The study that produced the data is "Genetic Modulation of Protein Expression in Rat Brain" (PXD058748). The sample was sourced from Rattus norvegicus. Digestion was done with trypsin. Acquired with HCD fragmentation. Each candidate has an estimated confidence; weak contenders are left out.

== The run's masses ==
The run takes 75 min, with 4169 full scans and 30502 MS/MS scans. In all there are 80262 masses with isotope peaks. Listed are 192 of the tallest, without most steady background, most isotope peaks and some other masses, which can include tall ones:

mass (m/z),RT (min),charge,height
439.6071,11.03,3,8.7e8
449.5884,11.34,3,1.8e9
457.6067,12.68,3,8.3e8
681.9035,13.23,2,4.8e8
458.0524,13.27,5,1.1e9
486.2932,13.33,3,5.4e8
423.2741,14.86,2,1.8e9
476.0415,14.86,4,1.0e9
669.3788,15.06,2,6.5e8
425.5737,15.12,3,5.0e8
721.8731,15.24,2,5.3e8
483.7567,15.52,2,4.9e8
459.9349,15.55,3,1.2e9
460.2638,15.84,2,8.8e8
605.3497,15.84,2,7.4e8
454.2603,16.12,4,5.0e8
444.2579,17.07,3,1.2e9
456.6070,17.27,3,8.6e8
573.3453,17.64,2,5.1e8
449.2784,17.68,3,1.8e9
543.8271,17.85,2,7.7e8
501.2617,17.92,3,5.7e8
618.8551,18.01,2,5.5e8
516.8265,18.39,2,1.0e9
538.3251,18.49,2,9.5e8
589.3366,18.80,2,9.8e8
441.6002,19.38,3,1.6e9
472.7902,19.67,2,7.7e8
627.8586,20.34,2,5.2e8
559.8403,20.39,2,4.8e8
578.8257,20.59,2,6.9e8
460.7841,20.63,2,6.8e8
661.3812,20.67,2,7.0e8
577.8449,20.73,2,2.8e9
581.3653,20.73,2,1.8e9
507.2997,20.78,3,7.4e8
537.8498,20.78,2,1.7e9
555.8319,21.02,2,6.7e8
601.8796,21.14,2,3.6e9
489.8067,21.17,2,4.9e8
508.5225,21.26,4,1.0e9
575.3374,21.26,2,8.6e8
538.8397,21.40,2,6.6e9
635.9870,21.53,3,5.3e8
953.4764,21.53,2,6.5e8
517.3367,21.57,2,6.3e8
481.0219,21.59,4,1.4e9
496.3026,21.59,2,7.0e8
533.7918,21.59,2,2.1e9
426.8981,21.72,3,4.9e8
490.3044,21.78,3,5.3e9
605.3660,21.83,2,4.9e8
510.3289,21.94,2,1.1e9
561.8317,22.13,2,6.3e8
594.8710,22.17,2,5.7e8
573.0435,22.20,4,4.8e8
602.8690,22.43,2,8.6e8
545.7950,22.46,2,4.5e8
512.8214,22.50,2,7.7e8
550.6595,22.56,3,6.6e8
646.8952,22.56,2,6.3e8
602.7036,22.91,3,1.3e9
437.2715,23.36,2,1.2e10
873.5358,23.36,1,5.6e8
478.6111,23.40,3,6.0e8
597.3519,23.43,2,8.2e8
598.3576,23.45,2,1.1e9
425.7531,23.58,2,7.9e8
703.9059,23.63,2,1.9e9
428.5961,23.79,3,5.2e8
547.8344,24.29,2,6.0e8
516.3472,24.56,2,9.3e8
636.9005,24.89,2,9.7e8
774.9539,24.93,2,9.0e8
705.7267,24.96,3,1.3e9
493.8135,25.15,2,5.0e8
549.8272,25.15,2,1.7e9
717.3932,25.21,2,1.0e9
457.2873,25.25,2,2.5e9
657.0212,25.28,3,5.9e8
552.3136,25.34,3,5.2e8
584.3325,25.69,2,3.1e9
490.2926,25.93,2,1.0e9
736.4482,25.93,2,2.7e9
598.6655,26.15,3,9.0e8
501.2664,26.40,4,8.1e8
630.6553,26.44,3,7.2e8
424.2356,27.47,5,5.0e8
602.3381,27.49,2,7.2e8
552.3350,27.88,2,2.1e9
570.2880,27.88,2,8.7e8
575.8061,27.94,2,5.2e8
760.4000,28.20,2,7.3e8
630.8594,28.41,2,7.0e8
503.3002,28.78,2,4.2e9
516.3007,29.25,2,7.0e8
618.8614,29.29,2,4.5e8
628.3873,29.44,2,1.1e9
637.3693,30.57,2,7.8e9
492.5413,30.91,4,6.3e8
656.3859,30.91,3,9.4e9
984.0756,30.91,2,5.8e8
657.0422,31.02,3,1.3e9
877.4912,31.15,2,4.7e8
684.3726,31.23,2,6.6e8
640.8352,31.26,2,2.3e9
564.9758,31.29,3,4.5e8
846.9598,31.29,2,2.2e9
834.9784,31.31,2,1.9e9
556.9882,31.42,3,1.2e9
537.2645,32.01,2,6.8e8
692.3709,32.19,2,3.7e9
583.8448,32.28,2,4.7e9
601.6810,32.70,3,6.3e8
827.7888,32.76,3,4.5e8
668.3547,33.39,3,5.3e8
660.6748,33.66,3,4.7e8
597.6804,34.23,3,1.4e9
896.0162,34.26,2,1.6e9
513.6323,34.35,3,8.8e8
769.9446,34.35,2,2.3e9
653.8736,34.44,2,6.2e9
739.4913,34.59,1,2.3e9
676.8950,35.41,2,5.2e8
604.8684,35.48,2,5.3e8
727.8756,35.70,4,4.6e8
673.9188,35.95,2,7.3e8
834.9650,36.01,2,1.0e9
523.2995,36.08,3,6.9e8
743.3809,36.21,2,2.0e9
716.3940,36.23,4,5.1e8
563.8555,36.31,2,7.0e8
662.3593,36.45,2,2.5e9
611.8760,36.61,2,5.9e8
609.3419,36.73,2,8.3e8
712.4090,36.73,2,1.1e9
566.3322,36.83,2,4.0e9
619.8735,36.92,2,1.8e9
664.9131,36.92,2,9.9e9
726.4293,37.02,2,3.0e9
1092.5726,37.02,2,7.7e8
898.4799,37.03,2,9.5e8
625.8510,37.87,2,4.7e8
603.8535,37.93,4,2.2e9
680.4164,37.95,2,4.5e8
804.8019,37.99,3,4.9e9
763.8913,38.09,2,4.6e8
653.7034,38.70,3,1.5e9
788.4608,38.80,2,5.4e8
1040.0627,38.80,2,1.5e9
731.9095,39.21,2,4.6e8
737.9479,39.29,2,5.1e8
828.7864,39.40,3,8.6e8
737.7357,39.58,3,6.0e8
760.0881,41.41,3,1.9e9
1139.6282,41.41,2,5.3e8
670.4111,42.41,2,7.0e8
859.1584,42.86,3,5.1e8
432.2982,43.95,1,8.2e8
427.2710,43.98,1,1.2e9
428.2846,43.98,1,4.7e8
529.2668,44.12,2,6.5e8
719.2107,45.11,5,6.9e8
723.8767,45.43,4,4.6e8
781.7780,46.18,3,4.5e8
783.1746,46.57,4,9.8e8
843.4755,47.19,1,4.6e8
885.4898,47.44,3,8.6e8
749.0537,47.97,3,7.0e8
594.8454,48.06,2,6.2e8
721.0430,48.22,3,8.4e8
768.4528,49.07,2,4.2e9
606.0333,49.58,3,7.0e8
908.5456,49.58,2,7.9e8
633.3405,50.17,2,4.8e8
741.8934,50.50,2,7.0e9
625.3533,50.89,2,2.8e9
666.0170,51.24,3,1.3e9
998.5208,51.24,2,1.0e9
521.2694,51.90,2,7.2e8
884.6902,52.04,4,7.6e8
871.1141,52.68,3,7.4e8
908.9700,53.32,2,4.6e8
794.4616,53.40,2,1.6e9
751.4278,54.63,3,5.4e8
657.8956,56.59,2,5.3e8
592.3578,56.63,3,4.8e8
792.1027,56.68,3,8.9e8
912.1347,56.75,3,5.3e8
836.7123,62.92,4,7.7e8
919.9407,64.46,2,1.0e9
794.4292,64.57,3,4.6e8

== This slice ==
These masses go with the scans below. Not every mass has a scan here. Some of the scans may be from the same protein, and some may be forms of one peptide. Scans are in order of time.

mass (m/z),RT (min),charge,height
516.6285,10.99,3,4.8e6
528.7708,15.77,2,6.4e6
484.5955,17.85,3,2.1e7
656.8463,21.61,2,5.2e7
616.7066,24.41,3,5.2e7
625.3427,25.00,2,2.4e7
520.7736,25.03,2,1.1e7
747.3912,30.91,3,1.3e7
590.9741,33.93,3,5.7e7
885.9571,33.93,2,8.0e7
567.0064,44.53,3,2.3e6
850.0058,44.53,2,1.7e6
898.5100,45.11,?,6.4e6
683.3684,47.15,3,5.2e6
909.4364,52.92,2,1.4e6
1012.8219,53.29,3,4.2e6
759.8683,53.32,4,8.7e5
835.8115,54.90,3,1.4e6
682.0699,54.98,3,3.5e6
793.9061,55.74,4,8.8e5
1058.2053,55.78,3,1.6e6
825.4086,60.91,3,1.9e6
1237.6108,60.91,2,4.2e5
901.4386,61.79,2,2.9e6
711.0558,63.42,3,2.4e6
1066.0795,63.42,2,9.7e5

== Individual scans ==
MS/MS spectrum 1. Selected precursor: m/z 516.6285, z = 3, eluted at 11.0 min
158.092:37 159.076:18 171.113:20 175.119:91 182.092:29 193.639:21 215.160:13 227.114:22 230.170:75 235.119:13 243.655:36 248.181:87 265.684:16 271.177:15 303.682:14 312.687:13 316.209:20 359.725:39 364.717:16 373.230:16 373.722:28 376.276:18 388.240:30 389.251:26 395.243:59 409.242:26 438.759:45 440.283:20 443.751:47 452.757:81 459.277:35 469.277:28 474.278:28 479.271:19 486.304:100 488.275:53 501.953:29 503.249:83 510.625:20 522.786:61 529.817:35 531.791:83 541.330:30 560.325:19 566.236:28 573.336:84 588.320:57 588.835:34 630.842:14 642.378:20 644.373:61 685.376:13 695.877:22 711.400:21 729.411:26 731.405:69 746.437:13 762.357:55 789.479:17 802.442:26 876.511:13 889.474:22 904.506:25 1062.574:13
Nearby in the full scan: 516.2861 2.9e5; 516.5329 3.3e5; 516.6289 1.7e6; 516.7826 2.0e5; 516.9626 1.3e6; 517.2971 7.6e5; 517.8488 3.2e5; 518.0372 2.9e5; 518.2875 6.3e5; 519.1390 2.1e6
Interpretation: [TMT6plex]-RATTSASASPTLR
Assignment confidence: very high
From: Auxilin (Dnajc6, A0A0G2JY26)
What each peak is: 158.092 (y1-NH3), 159.076 (internal-SA), 175.119 (y1), 193.639 (b1²⁺), 230.170 (cleaved tag), 243.655 (y4²⁺), 271.177 (y2-NH3), 364.717 (b5-H2O²⁺), 373.722 (b5²⁺), 389.251 (y3), 409.242 (b6²⁺), 440.283 (b2-NH3), 443.751 (b7-H2O²⁺), 452.757 (b7²⁺), 469.277 (y4-NH3), 479.271 (b8-H2O²⁺), 486.304 (y4), 488.275 (b8²⁺), 510.625 (precursor-H2O³⁺), 522.786 (b9-H2O²⁺), 531.791 (b9²⁺), 541.330 (b3-NH3), 573.336 (y5), 630.842 (b11²⁺), 642.378 (b4-NH3), 644.373 (y6), 729.411 (b5-NH3), 731.405 (y7), 746.437 (b5), 802.442 (y8), 876.511 (a7), 889.474 (y9), 904.506 (b7), 1062.574 (b9)

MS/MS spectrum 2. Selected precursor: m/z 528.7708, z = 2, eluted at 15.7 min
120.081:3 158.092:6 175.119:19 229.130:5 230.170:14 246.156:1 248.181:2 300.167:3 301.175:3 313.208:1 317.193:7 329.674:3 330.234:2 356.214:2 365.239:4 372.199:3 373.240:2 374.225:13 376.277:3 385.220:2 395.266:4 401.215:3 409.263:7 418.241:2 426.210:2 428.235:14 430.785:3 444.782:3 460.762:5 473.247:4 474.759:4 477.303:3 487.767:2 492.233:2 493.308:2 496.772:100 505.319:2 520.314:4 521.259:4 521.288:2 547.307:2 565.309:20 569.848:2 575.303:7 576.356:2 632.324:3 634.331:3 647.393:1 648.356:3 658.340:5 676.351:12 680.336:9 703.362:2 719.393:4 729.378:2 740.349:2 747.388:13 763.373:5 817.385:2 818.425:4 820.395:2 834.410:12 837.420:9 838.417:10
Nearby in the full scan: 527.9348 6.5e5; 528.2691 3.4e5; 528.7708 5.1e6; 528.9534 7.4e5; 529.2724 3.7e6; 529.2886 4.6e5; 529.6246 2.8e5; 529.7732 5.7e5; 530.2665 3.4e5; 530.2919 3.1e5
Interpretation: [TMT6plex]-M[Oxidation]DFTAAR
Assignment confidence: very high
From: DnaJ homolog subfamily C member 3 (Dnajc3, Q9R0T3)
What each peak is: 120.081 (F immonium), 158.092 (y1-NH3), 175.119 (y1), 229.130 (y2-NH3), 230.170 (cleaved tag), 246.156 (y2), 300.167 (y3-NH3), 317.193 (y3), 401.215 (y4-NH3), 418.241 (y4), 428.235 (b2-CH4SO), 492.233 (b2), 496.772 (precursor-CH4SO²⁺), 565.309 (y5), 575.303 (b3-CH4SO), 676.351 (b4-CH4SO), 680.336 (y6), 740.349 (b4), 747.388 (b5-CH4SO), 818.425 (b6-CH4SO)

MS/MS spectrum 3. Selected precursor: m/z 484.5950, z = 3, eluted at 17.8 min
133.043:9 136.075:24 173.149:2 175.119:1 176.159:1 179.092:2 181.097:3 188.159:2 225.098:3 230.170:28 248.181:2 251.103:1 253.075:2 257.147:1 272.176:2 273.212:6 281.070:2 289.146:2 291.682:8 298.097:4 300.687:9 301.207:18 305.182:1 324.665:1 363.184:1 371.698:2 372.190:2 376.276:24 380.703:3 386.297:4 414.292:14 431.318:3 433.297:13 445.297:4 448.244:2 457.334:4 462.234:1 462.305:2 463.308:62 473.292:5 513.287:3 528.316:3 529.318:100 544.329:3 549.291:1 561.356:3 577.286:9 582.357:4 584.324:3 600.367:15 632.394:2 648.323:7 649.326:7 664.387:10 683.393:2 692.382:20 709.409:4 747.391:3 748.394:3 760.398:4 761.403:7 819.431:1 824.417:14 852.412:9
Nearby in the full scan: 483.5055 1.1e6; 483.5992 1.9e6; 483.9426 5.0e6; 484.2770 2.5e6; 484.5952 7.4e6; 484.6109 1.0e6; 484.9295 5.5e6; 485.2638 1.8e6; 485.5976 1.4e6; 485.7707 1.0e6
Interpretation: [TMT6plex]-ALDYC[Carbamidomethyl]HSK[TMT6plex]
Assignment confidence: very high
From: Casein kinase II subunit alpha (Csnk2a2, F7FH41)
What each peak is: 133.043 (C(cam) immonium), 136.075 (Y immonium), 225.098 (internal-HS), 230.170 (cleaved tag), 273.212 (a1), 291.682 (y3-H2O²⁺), 298.097 (internal-C[Carbamidomethyl]H), 300.687 (y3²⁺), 301.207 (b1), 371.698 (y4-H2O²⁺), 372.190 (y4-NH3²⁺), 376.276 (y1), 380.703 (y4²⁺), 386.297 (a2), 414.292 (b2), 445.297 (y2-H2O), 462.234 (y5²⁺), 463.308 (y2), 529.318 (b3), 582.357 (y3-H2O), 600.367 (y3), 664.387 (a4), 692.382 (b4), 760.398 (y4), 824.417 (a5), 852.412 (b5)

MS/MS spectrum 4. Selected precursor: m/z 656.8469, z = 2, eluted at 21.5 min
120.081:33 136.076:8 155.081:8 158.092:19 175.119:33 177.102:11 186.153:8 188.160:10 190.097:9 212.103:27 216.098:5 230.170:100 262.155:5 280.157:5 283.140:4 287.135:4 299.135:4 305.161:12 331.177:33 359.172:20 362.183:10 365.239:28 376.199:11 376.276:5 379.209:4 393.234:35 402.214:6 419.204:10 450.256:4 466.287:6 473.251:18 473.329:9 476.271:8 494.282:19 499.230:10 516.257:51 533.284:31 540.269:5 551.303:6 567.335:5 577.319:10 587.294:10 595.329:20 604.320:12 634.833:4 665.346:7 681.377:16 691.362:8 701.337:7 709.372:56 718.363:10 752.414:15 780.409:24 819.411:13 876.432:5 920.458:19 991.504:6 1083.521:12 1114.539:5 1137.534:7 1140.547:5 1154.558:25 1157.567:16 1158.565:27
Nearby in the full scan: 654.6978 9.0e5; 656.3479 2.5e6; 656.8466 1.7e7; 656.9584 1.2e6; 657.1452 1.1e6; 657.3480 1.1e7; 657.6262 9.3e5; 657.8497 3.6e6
Interpretation: [TMT6plex]-YTTNAPGGFR
Assignment confidence: very high
From: Synaptopodin (Synpo, Q9Z327)
What each peak is: 120.081 (F immonium), 136.076 (Y immonium), 155.081 (internal-PG), 158.092 (y1-NH3), 175.119 (y1), 212.103 (internal-PGG), 216.098 (internal-TN), 230.170 (cleaved tag), 283.140 (internal-NAP), 287.135 (internal-TNA), 305.161 (y2-NH3), 359.172 (internal-PGGF), 362.183 (y3-NH3), 365.239 (a1), 379.209 (y3), 393.234 (b1), 419.204 (y4-NH3), 466.287 (a2), 476.271 (b2-H2O), 494.282 (b2), 516.257 (y5-NH3), 533.284 (y5), 567.335 (a3), 577.319 (b3-H2O), 587.294 (y6-NH3), 595.329 (b3), 604.320 (y6), 681.377 (a4), 691.362 (b4-H2O), 701.337 (y7-NH3), 709.372 (b4), 718.363 (y7), 752.414 (a5), 780.409 (b5), 819.411 (y8), 920.458 (y9), 991.504 (b8)

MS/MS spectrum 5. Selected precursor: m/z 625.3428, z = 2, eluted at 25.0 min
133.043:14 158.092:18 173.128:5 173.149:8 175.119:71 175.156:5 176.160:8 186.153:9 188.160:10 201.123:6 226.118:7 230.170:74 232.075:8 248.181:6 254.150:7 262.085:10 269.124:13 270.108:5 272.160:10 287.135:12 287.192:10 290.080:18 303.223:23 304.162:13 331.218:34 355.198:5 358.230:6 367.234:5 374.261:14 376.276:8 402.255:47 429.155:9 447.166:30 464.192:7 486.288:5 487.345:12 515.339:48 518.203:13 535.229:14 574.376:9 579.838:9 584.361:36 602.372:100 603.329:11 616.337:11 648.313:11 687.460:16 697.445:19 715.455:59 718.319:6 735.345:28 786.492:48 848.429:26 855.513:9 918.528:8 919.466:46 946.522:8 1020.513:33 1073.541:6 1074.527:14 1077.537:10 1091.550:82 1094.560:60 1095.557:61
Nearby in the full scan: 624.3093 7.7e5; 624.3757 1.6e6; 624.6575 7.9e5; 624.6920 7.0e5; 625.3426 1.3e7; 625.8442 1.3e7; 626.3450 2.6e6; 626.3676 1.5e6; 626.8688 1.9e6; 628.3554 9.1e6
Interpretation: [TMT6plex]-TALSLAC[Carbamidomethyl]ER
Assignment confidence: very high
From: Ankyrin repeat domain 63 (Ankrd63, A0A8I6AAG2)
What each peak is: 133.043 (C(cam) immonium), 158.092 (y1-NH3), 173.128 (internal-LS-CO), 175.119 (y1), 201.123 (internal-LS), 230.170 (cleaved tag), 232.075 (internal-AC[Carbamidomethyl]), 254.150 (internal-ALS-H2O), 262.085 (internal-C[Carbamidomethyl]E-CO), 272.160 (internal-ALS), 287.135 (y2-NH3), 290.080 (internal-C[Carbamidomethyl]E), 303.223 (a1), 304.162 (y2), 331.218 (b1), 374.261 (a2), 402.255 (b2), 447.166 (y3-NH3), 464.192 (y3), 487.345 (a3), 515.339 (b3), 518.203 (y4-NH3), 535.229 (y4), 574.376 (a4), 584.361 (b4-H2O), 602.372 (b4), 616.337 (precursor-H2O²⁺), 648.313 (y5), 687.460 (a5), 697.445 (b5-H2O), 715.455 (b5), 718.319 (y6-NH3), 735.345 (y6), 786.492 (b6), 848.429 (y7), 918.528 (a7), 919.466 (y8), 946.522 (b7)

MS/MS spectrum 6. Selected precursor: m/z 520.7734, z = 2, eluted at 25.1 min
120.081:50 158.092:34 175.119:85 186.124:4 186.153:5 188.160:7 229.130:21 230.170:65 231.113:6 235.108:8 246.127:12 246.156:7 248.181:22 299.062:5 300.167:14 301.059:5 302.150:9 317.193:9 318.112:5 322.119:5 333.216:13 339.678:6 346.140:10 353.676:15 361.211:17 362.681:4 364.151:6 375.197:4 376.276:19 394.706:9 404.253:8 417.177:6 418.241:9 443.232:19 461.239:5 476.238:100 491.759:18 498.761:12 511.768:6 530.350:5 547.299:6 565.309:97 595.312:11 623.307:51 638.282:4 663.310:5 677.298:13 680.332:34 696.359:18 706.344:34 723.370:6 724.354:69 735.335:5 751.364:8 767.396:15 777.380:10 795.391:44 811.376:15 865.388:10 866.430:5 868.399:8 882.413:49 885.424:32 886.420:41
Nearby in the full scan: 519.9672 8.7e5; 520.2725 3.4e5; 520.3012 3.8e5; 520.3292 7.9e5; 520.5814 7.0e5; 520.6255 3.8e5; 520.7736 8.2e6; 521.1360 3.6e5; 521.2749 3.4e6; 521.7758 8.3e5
Against scan 2, the neutral mass is about 15.99 Da lighter. Recurring here: scan 2's y1, y2, y3, y4, y5 and y6. Shifted by that mass: that scan's b2 to 476.238, b4 to 724.354.
Interpretation: [TMT6plex]-MDFTAAR
Assignment confidence: very high
From: DnaJ homolog subfamily C member 3 (Dnajc3, Q9R0T3)
What each peak is: 120.081 (F immonium), 158.092 (y1-NH3), 175.119 (y1), 229.130 (y2-NH3), 230.170 (cleaved tag), 246.156 (y2), 300.167 (y3-NH3), 317.193 (y3), 333.216 (a1), 346.140 (internal-DFT-H2O), 361.211 (b1), 364.151 (internal-DFT), 418.241 (y4), 476.238 (b2), 511.768 (precursor-H2O²⁺), 547.299 (y5-H2O), 565.309 (y5), 595.312 (a3), 623.307 (b3), 663.310 (y6-NH3), 680.332 (y6), 696.359 (a4), 706.344 (b4-H2O), 724.354 (b4), 767.396 (a5), 777.380 (b5-H2O), 795.391 (b5), 866.430 (b6)

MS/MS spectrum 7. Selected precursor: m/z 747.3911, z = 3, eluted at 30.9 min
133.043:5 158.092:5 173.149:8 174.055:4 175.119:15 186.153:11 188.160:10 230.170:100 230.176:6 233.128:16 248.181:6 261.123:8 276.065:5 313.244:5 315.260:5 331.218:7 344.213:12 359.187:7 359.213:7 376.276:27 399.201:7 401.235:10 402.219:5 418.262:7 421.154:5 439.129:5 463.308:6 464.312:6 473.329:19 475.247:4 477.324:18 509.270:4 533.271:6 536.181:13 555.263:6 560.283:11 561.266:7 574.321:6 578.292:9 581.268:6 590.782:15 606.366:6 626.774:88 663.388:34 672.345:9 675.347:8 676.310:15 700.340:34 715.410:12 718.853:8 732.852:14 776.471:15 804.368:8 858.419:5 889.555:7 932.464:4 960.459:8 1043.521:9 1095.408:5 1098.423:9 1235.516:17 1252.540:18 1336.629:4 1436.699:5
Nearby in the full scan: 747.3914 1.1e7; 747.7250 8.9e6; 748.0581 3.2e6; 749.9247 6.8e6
Interpretation: [TMT6plex]-NGC[Carbamidomethyl]RPYC[Carbamidomethyl]DVLIGETK[TMT6plex]
Assignment confidence: very high
From: Auxilin (Dnajc6, A0A0G2JY26)
What each peak is: 133.043 (C(cam) immonium), 230.170 (cleaved tag), 233.128 (internal-PY-CO), 261.123 (internal-PY), 276.065 (internal-C[Carbamidomethyl]D), 344.213 (b1), 359.187 (b4²⁺), 376.276 (y1), 399.201 (b5-NH3²⁺), 401.235 (b2), 421.154 (internal-PYC[Carbamidomethyl]), 439.129 (internal-YC[Carbamidomethyl]D), 477.324 (y2), 533.271 (a3), 536.181 (internal-PYC[Carbamidomethyl]D), 561.266 (b3), 606.366 (y3), 626.774 (b8²⁺), 663.388 (y4), 676.310 (b9²⁺), 700.340 (b4-NH3), 732.852 (b10²⁺), 776.471 (y5), 889.555 (y6), 960.459 (b6-NH3), 1235.516 (b8-NH3), 1252.540 (b8)

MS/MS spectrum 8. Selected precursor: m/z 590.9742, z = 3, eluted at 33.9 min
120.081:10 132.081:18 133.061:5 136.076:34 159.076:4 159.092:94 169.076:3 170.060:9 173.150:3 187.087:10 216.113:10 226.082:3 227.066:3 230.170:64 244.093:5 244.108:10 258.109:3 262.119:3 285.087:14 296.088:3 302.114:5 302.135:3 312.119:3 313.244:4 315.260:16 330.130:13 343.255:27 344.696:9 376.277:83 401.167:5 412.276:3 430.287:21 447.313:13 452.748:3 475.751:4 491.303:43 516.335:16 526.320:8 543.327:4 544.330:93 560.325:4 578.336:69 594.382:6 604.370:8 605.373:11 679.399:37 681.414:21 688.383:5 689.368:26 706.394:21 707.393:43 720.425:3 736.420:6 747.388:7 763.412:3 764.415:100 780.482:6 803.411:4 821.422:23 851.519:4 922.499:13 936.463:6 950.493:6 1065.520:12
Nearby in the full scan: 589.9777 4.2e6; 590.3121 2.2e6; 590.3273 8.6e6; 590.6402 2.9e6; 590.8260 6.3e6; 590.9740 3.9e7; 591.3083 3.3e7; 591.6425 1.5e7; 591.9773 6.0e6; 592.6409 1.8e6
Interpretation: [TMT6plex]-ISNYGWDQSDK[TMT6plex]
Assignment confidence: very high
From: Calcyclin-binding protein (Cacybp, Q6AYK6)
What each peak is: 136.076 (Y immonium), 159.092 (W immonium), 216.113 (internal-GW-CO), 230.170 (cleaved tag), 244.093 (internal-DQ), 244.108 (internal-GW), 302.114 (internal-WD), 315.260 (a1), 343.255 (b1), 344.696 (y4-H2O²⁺), 376.277 (y1), 412.276 (b2-H2O), 430.287 (b2), 491.303 (y2), 516.335 (a3), 526.320 (b3-H2O), 544.330 (b3), 560.325 (y3-H2O), 578.336 (y3), 679.399 (a4), 688.383 (y4-H2O), 689.368 (y4-NH3), 706.394 (y4), 707.393 (b4), 736.420 (a5), 747.388 (b5-NH3), 764.415 (b5), 803.411 (y5-H2O), 821.422 (y5), 922.499 (a6), 950.493 (b6), 1065.520 (b7)

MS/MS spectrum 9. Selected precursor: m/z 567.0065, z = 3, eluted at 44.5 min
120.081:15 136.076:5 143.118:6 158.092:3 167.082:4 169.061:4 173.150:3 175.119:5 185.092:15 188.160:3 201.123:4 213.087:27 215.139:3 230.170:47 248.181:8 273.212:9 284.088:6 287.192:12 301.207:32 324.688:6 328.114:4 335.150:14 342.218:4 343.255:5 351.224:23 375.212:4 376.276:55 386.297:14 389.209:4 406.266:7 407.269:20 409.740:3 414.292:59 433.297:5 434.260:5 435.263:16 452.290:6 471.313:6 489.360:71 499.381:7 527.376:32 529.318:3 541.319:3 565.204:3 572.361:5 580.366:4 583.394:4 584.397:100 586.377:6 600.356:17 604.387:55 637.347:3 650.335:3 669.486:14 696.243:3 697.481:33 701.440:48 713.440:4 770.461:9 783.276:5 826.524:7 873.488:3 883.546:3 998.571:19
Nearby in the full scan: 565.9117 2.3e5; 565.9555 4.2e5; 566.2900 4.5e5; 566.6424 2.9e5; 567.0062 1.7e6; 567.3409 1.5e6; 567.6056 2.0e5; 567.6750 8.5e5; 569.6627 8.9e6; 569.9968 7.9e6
Interpretation: [TMT6plex]-ALIGLEGDPDLK[TMT6plex]
Assignment confidence: very high
From: General transcription factor 3C polypeptide 1 (Gtf3c1, Q63505)
What each peak is: 185.092 (internal-DP-CO), 213.087 (internal-DP), 230.170 (cleaved tag), 273.212 (a1), 301.207 (b1), 328.114 (internal-DPD), 342.218 (y4-H2O²⁺), 351.224 (y4²⁺), 376.276 (y1), 386.297 (a2), 414.292 (b2), 489.360 (y2), 499.381 (a3), 527.376 (b3), 584.397 (b4), 586.377 (y3-H2O), 604.387 (y3), 669.486 (a5), 697.481 (b5), 701.440 (y4), 826.524 (b6), 873.488 (y6), 883.546 (b7), 998.571 (b8)

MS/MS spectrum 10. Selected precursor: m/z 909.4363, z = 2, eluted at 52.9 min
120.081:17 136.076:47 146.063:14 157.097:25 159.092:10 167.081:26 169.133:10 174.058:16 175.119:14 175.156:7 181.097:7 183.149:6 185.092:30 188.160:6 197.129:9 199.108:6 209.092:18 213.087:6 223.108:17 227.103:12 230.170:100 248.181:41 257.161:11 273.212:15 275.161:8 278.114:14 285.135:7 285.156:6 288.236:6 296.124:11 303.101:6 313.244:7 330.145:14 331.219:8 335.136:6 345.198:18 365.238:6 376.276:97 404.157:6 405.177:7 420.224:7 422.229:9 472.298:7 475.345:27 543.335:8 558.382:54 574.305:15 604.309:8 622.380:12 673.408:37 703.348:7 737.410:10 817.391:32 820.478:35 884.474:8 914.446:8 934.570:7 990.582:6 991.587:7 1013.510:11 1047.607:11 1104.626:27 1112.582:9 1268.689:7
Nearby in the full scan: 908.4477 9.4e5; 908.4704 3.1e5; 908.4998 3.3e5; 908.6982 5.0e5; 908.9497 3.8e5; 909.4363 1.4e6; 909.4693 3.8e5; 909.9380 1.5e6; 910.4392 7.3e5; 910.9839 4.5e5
Interpretation: [Acetyl]-MEPSYGGGLFDM[Oxidation]VK[TMT6plex]
Assignment confidence: very high
From: Auxilin (Dnajc6, A0A0G2JY26)
What each peak is: 120.081 (F immonium), 136.076 (Y immonium), 146.063 (a1), 174.058 (b1), 230.170 (cleaved tag), 278.114 (internal-YGG), 285.156 (internal-GGGL), 303.101 (b2), 335.136 (internal-YGGG), 376.276 (y1), 405.177 (internal-PSYG), 475.345 (y2), 558.382 (y3-CH4SO), 622.380 (y3), 673.408 (y4-CH4SO), 737.410 (y4), 820.478 (y5-CH4SO), 884.474 (y5), 990.582 (y7-CH4SO), 991.587 (y7-CH4SO M+1), 1047.607 (y8-CH4SO), 1104.626 (y9-CH4SO)

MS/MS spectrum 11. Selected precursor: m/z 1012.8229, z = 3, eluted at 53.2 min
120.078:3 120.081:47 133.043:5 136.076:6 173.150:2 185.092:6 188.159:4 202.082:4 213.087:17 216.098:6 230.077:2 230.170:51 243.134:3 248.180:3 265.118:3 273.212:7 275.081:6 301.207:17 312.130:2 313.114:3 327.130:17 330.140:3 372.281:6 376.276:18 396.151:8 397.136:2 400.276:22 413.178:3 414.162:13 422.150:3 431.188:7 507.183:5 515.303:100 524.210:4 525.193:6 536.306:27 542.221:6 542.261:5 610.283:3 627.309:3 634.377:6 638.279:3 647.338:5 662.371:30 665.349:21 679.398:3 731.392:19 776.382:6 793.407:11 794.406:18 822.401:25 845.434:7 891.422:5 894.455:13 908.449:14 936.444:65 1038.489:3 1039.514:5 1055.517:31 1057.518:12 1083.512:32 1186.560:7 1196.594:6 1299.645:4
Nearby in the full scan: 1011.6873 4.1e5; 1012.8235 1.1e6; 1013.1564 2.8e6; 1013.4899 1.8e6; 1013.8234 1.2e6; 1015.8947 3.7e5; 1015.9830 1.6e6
Interpretation: [TMT6plex]-AVDFC[Carbamidomethyl]NFIPDNSQLEYTQEC[Carbamidomethyl]K[TMT6plex]
Assignment confidence: very high
From: Regulator of MON1-CCZ1 complex (Rmc1, Q5PPI8)
What each peak is: 120.081 (F immonium), 133.043 (C(cam) immonium), 136.076 (Y immonium), 185.092 (internal-PD-CO), 202.082 (internal-NS), 213.087 (internal-PD), 216.098 (internal-SQ), 230.077 (internal-DN), 230.170 (cleaved tag), 243.134 (internal-LE), 265.118 (internal-YT), 273.212 (a1), 275.081 (internal-C[Carbamidomethyl]N), 301.207 (b1), 312.130 (internal-NSQ-H2O), 327.130 (internal-PDN), 330.140 (internal-NSQ), 372.281 (a2), 376.276 (y1), 400.276 (b2), 414.162 (internal-PDNS), 422.150 (internal-FC[Carbamidomethyl]N), 515.303 (b3), 536.306 (y2), 542.221 (internal-PDNSQ), 634.377 (a4), 647.338 (y3-H2O), 662.371 (b4), 665.349 (y3), 776.382 (y4-NH3), 793.407 (y4), 794.406 (a5), 822.401 (b5), 894.455 (y5), 908.449 (a6), 936.444 (b6), 1039.514 (y6-H2O), 1055.517 (a7), 1057.518 (y6), 1083.512 (b7), 1186.560 (y7), 1196.594 (b8), 1299.645 (y8)

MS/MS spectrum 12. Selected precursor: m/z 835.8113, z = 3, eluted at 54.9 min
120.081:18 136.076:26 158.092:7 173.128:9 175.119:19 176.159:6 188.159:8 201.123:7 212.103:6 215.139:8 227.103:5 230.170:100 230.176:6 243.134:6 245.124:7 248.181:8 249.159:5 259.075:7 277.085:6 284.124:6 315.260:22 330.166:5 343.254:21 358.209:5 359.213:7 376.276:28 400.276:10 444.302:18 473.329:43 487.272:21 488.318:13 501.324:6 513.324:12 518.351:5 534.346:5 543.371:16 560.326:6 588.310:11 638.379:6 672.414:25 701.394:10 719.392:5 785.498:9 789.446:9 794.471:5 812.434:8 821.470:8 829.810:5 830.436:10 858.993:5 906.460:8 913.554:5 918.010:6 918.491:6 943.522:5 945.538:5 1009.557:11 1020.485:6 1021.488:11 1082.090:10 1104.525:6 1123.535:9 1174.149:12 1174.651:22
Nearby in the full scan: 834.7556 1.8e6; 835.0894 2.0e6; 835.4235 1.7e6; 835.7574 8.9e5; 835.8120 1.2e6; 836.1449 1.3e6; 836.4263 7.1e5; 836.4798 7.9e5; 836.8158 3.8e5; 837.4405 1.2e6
Interpretation: [TMT6plex]-ITVELQSTEK[TMT6plex]ETAELLSR
Assignment confidence: very high
From: inositol-1,4-bisphosphate 1-phosphatase (Inpp1, A0ABK0LV86)
What each peak is: 158.092 (y1-NH3), 175.119 (y1), 230.170 (cleaved tag), 245.124 (y2-NH3), 315.260 (a1), 330.166 (internal-TVE), 343.254 (b1), 358.209 (y3-NH3), 444.302 (b2), 488.318 (y4), 543.371 (b3), 638.379 (y9²⁺), 672.414 (b4), 785.498 (b5), 789.446 (y7), 794.471 (b10²⁺), 829.810 (precursor-H2O³⁺), 858.993 (b11²⁺), 913.554 (b6), 918.491 (y8), 1009.557 (b14²⁺), 1082.090 (y17²⁺)

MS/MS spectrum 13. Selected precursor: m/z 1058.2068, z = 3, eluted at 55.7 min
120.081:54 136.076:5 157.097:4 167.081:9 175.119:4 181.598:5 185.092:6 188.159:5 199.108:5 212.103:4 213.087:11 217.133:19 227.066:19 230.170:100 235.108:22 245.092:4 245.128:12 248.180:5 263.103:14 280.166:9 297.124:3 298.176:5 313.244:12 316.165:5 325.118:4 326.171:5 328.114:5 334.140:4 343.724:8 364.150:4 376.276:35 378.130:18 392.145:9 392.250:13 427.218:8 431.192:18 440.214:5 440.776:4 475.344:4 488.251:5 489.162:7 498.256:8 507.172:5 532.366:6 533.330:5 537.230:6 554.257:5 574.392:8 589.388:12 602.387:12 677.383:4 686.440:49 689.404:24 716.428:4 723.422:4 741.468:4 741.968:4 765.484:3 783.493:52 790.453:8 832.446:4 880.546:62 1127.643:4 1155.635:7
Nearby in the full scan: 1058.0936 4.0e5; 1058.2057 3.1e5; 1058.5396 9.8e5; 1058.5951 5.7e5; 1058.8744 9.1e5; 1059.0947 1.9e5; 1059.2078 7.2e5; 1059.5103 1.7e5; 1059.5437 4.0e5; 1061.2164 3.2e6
Interpretation: [Acetyl]-SDFDSNPFADPDLNNPFK[TMT6plex]PPPGGVK[TMT6plex]
Assignment confidence: high
From: a variant or close relative of Secretory carrier-associated membrane protein 1 (Scamp1, P56603)
What each peak is: 120.081 (F immonium), 157.097 (internal-GV), 185.092 (internal-DP-CO), 212.103 (internal-NP), 213.087 (internal-DP), 217.133 (internal-PF-CO), 227.066 (b2-H2O), 230.170 (cleaved tag), 235.108 (internal-DF-CO), 245.128 (internal-PF), 263.103 (internal-DF), 316.165 (internal-PFA), 326.171 (internal-PDL), 328.114 (internal-DPD), 334.140 (internal-FAD), 343.724 (y5²⁺), 364.150 (a3), 376.276 (y1), 378.130 (internal-DFD), 392.145 (b3), 392.250 (y6²⁺), 431.192 (internal-PFAD), 440.214 (internal-PDLN), 440.776 (y7²⁺), 475.344 (y2), 489.162 (b4-H2O), 507.172 (b4), 532.366 (y3), 554.257 (internal-PDLNN), 589.388 (y4), 602.387 (internal-PFK[TMT6plex]), 686.440 (y5), 716.428 (internal-NPFK[TMT6plex]), 741.468 (y10²⁺), 741.968 (y10²⁺ M+1), 783.493 (y6), 880.546 (y7)

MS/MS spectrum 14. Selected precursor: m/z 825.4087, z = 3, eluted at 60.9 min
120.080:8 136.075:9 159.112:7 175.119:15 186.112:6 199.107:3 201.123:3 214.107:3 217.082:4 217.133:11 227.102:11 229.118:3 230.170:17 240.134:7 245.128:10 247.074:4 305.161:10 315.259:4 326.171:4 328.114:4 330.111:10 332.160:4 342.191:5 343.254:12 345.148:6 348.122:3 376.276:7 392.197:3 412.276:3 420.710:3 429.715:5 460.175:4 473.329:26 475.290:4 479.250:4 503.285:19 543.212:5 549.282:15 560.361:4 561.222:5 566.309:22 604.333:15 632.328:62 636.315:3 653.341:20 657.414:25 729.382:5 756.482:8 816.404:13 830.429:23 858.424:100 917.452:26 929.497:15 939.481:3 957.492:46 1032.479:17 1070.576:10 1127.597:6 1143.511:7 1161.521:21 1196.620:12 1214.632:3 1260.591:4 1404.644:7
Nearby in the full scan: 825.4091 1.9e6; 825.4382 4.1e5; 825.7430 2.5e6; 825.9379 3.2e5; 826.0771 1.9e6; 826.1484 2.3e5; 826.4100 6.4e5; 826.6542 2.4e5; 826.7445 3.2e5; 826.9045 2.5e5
Interpretation: [TMT6plex]-LC[Carbamidomethyl]EPEVLGSVEDTYSPFFR
Assignment confidence: very high
From: Zinc finger CCCH domain-containing protein 14 (Zc3h14, Q7TMD5)
What each peak is: 120.080 (F immonium), 136.075 (Y immonium), 175.119 (y1), 199.107 (internal-EP-CO), 201.123 (internal-EV-CO), 217.082 (internal-DT), 217.133 (internal-PF-CO), 227.102 (internal-EP), 229.118 (internal-EV), 230.170 (cleaved tag), 245.128 (internal-PF), 305.161 (y2-NH3), 315.259 (a1), 326.171 (internal-PEV), 332.160 (internal-SPF), 343.254 (b1), 392.197 (internal-PFF), 475.290 (a2), 503.285 (b2), 549.282 (y4-NH3), 566.309 (y4), 604.333 (a3), 632.328 (b3), 636.315 (y5-NH3), 653.341 (y5), 729.382 (b4), 816.404 (y6), 830.429 (a5), 858.424 (b5), 917.452 (y7), 929.497 (a6), 939.481 (b6-H2O), 957.492 (b6), 1032.479 (y8), 1070.576 (b7), 1127.597 (b8), 1143.511 (y9-H2O), 1161.521 (y9), 1196.620 (b9-H2O), 1214.632 (b9), 1260.591 (y10), 1404.644 (y12)

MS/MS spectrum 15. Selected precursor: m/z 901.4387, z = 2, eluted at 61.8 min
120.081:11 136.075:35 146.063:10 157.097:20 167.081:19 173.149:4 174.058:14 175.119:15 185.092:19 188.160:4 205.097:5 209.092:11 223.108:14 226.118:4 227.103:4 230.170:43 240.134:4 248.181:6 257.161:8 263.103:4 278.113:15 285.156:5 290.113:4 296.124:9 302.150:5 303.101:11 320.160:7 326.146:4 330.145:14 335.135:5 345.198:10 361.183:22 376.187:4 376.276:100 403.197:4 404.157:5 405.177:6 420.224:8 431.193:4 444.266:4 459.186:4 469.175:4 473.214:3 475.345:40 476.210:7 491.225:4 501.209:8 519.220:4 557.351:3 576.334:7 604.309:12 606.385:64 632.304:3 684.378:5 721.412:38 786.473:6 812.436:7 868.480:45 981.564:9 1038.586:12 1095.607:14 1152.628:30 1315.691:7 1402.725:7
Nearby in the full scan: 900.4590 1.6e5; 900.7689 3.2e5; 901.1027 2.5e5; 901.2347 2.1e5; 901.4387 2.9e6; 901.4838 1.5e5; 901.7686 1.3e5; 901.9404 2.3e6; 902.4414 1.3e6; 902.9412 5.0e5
Compared with scan 10, this peptide measures about 16.00 Da lighter. The peaks in common include scan 10's b1, b2, y1 and y2. Moved by the same mass: that scan's y3 to 606.385, y4 to 721.412, y5 to 868.480.
Interpretation: [Acetyl]-MEPSYGGGLFDMVK[TMT6plex]
Assignment confidence: very high
From: Auxilin (Dnajc6, A0A0G2JY26)
What each peak is: 120.081 (F immonium), 136.075 (Y immonium), 146.063 (a1), 157.097 (internal-PS-CO), 167.081 (internal-PS-H2O), 174.058 (b1), 185.092 (internal-PS), 209.092 (internal-EP-H2O), 227.103 (internal-EP), 230.170 (cleaved tag), 263.103 (internal-FD), 278.113 (internal-YGG), 285.156 (internal-GGGL), 303.101 (b2), 335.135 (internal-YGGG), 376.187 (internal-LFD), 376.276 (y1), 405.177 (internal-PSYG), 469.175 (b4-H2O), 475.345 (y2), 519.220 (internal-PSYGGG), 606.385 (y3), 721.412 (y4), 868.480 (y5), 981.564 (y6), 1038.586 (y7), 1095.607 (y8), 1152.628 (y9), 1315.691 (y10), 1402.725 (y11)

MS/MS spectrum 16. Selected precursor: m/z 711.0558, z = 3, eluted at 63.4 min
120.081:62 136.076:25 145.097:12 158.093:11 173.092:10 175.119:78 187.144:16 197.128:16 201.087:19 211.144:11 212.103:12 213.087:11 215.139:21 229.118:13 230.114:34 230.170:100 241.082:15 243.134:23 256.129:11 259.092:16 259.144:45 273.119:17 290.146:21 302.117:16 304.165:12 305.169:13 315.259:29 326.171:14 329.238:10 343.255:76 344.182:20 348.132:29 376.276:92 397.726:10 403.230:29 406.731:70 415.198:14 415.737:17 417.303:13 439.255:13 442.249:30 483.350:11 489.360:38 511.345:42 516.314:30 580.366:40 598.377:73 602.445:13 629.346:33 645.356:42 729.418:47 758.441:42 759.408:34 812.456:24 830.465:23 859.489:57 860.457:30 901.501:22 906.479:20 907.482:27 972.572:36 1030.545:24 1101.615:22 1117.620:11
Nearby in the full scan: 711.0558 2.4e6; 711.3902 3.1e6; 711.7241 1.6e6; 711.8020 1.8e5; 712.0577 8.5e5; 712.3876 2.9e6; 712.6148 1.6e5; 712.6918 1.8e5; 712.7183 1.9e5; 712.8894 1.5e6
Interpretation: [TMT6plex]-IPASMTAEELTLEILDR
Assignment confidence: very high
From: Arf-GAP with Rho-GAP domain, ANK repeat and PH domain-containing protein 1 (Arap1, A0A8I6AQA1)
What each peak is: 145.097 (internal-TA-CO), 158.093 (y1-NH3), 173.092 (internal-TA), 175.119 (y1), 187.144 (internal-LT-CO), 197.128 (internal-LT-H2O), 201.087 (internal-AE), 215.139 (internal-LT), 229.118 (internal-LD), 230.170 (cleaved tag), 241.082 (internal-EE-H2O), 243.134 (internal-EL), 256.129 (internal-PAS), 259.092 (internal-EE), 273.119 (y2-NH3), 290.146 (y2), 315.259 (a1), 326.171 (internal-ELT-H2O), 343.255 (b1), 344.182 (internal-ELT), 403.230 (y3), 483.350 (a3), 511.345 (b3), 516.314 (y4), 580.366 (b4-H2O), 598.377 (b4), 645.356 (y5), 729.418 (b5), 758.441 (y6), 812.456 (b6-H2O), 830.465 (b6), 859.489 (y7), 901.501 (b7), 972.572 (y8), 1030.545 (b8), 1101.615 (y9)

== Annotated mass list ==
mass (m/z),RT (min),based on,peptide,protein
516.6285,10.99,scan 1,[TMT6plex]-RATTSASASPTLR,Dnajc6
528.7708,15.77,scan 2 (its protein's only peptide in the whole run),[TMT6plex]-M[Oxidation]DFTAAR,Dnajc3 (rests on one peptide)
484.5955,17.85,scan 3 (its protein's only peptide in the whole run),[TMT6plex]-ALDYC[Carbamidomethyl]HSK[TMT6plex],Csnk2a2 (rests on one peptide)
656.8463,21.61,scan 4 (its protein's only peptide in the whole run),[TMT6plex]-YTTNAPGGFR,Synpo (rests on one peptide)
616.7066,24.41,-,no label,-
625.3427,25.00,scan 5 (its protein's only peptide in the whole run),[TMT6plex]-TALSLAC[Carbamidomethyl]ER,Ankrd63 (rests on one peptide)
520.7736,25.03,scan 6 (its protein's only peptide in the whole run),[TMT6plex]-MDFTAAR,Dnajc3 (rests on one peptide)
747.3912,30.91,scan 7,[TMT6plex]-NGC[Carbamidomethyl]RPYC[Carbamidomethyl]DVLIGETK[TMT6plex],Dnajc6
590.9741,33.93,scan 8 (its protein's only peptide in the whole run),[TMT6plex]-ISNYGWDQSDK[TMT6plex],Cacybp (rests on one peptide)
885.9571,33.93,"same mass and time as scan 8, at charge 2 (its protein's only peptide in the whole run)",[TMT6plex]-ISNYGWDQSDK[TMT6plex],Cacybp (rests on one peptide)
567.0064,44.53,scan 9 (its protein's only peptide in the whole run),[TMT6plex]-ALIGLEGDPDLK[TMT6plex],Gtf3c1 (rests on one peptide)
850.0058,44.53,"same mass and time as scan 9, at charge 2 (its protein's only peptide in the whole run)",[TMT6plex]-ALIGLEGDPDLK[TMT6plex],Gtf3c1 (rests on one peptide)
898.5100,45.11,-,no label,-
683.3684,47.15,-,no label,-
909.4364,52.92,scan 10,[Acetyl]-MEPSYGGGLFDM[Oxidation]VK[TMT6plex],Dnajc6
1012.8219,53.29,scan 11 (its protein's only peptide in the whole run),[TMT6plex]-AVDFC[Carbamidomethyl]NFIPDNSQLEYTQEC[Carbamidomethyl]K[TMT6plex],Rmc1 (rests on one peptide)
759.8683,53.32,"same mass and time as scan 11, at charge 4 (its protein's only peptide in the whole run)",[TMT6plex]-AVDFC[Carbamidomethyl]NFIPDNSQLEYTQEC[Carbamidomethyl]K[TMT6plex],Rmc1 (rests on one peptide)
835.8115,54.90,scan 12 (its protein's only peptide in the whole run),[TMT6plex]-ITVELQSTEK[TMT6plex]ETAELLSR,Inpp1 (rests on one peptide)
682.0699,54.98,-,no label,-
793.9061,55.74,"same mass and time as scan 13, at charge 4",[Acetyl]-SDFDSNPFADPDLNNPFK[TMT6plex]PPPGGVK[TMT6plex],a variant or close relative of Scamp1
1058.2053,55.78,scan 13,[Acetyl]-SDFDSNPFADPDLNNPFK[TMT6plex]PPPGGVK[TMT6plex],a variant or close relative of Scamp1
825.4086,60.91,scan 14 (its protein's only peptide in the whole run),[TMT6plex]-LC[Carbamidomethyl]EPEVLGSVEDTYSPFFR,Zc3h14 (rests on one peptide)
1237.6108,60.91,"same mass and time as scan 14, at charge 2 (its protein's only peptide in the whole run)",[TMT6plex]-LC[Carbamidomethyl]EPEVLGSVEDTYSPFFR,Zc3h14 (rests on one peptide)
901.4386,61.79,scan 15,[Acetyl]-MEPSYGGGLFDMVK[TMT6plex],Dnajc6
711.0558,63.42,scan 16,[TMT6plex]-IPASMTAEELTLEILDR,Arap1
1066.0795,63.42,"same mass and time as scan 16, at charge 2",[TMT6plex]-IPASMTAEELTLEILDR,Arap1

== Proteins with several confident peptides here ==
- Scans 1, 7, 10 and 15: 3 peptides of Auxilin (Dnajc6, A0A0G2JY26). These scans cover residues 39-52, 274-288 and 587-599 of its 938 residues.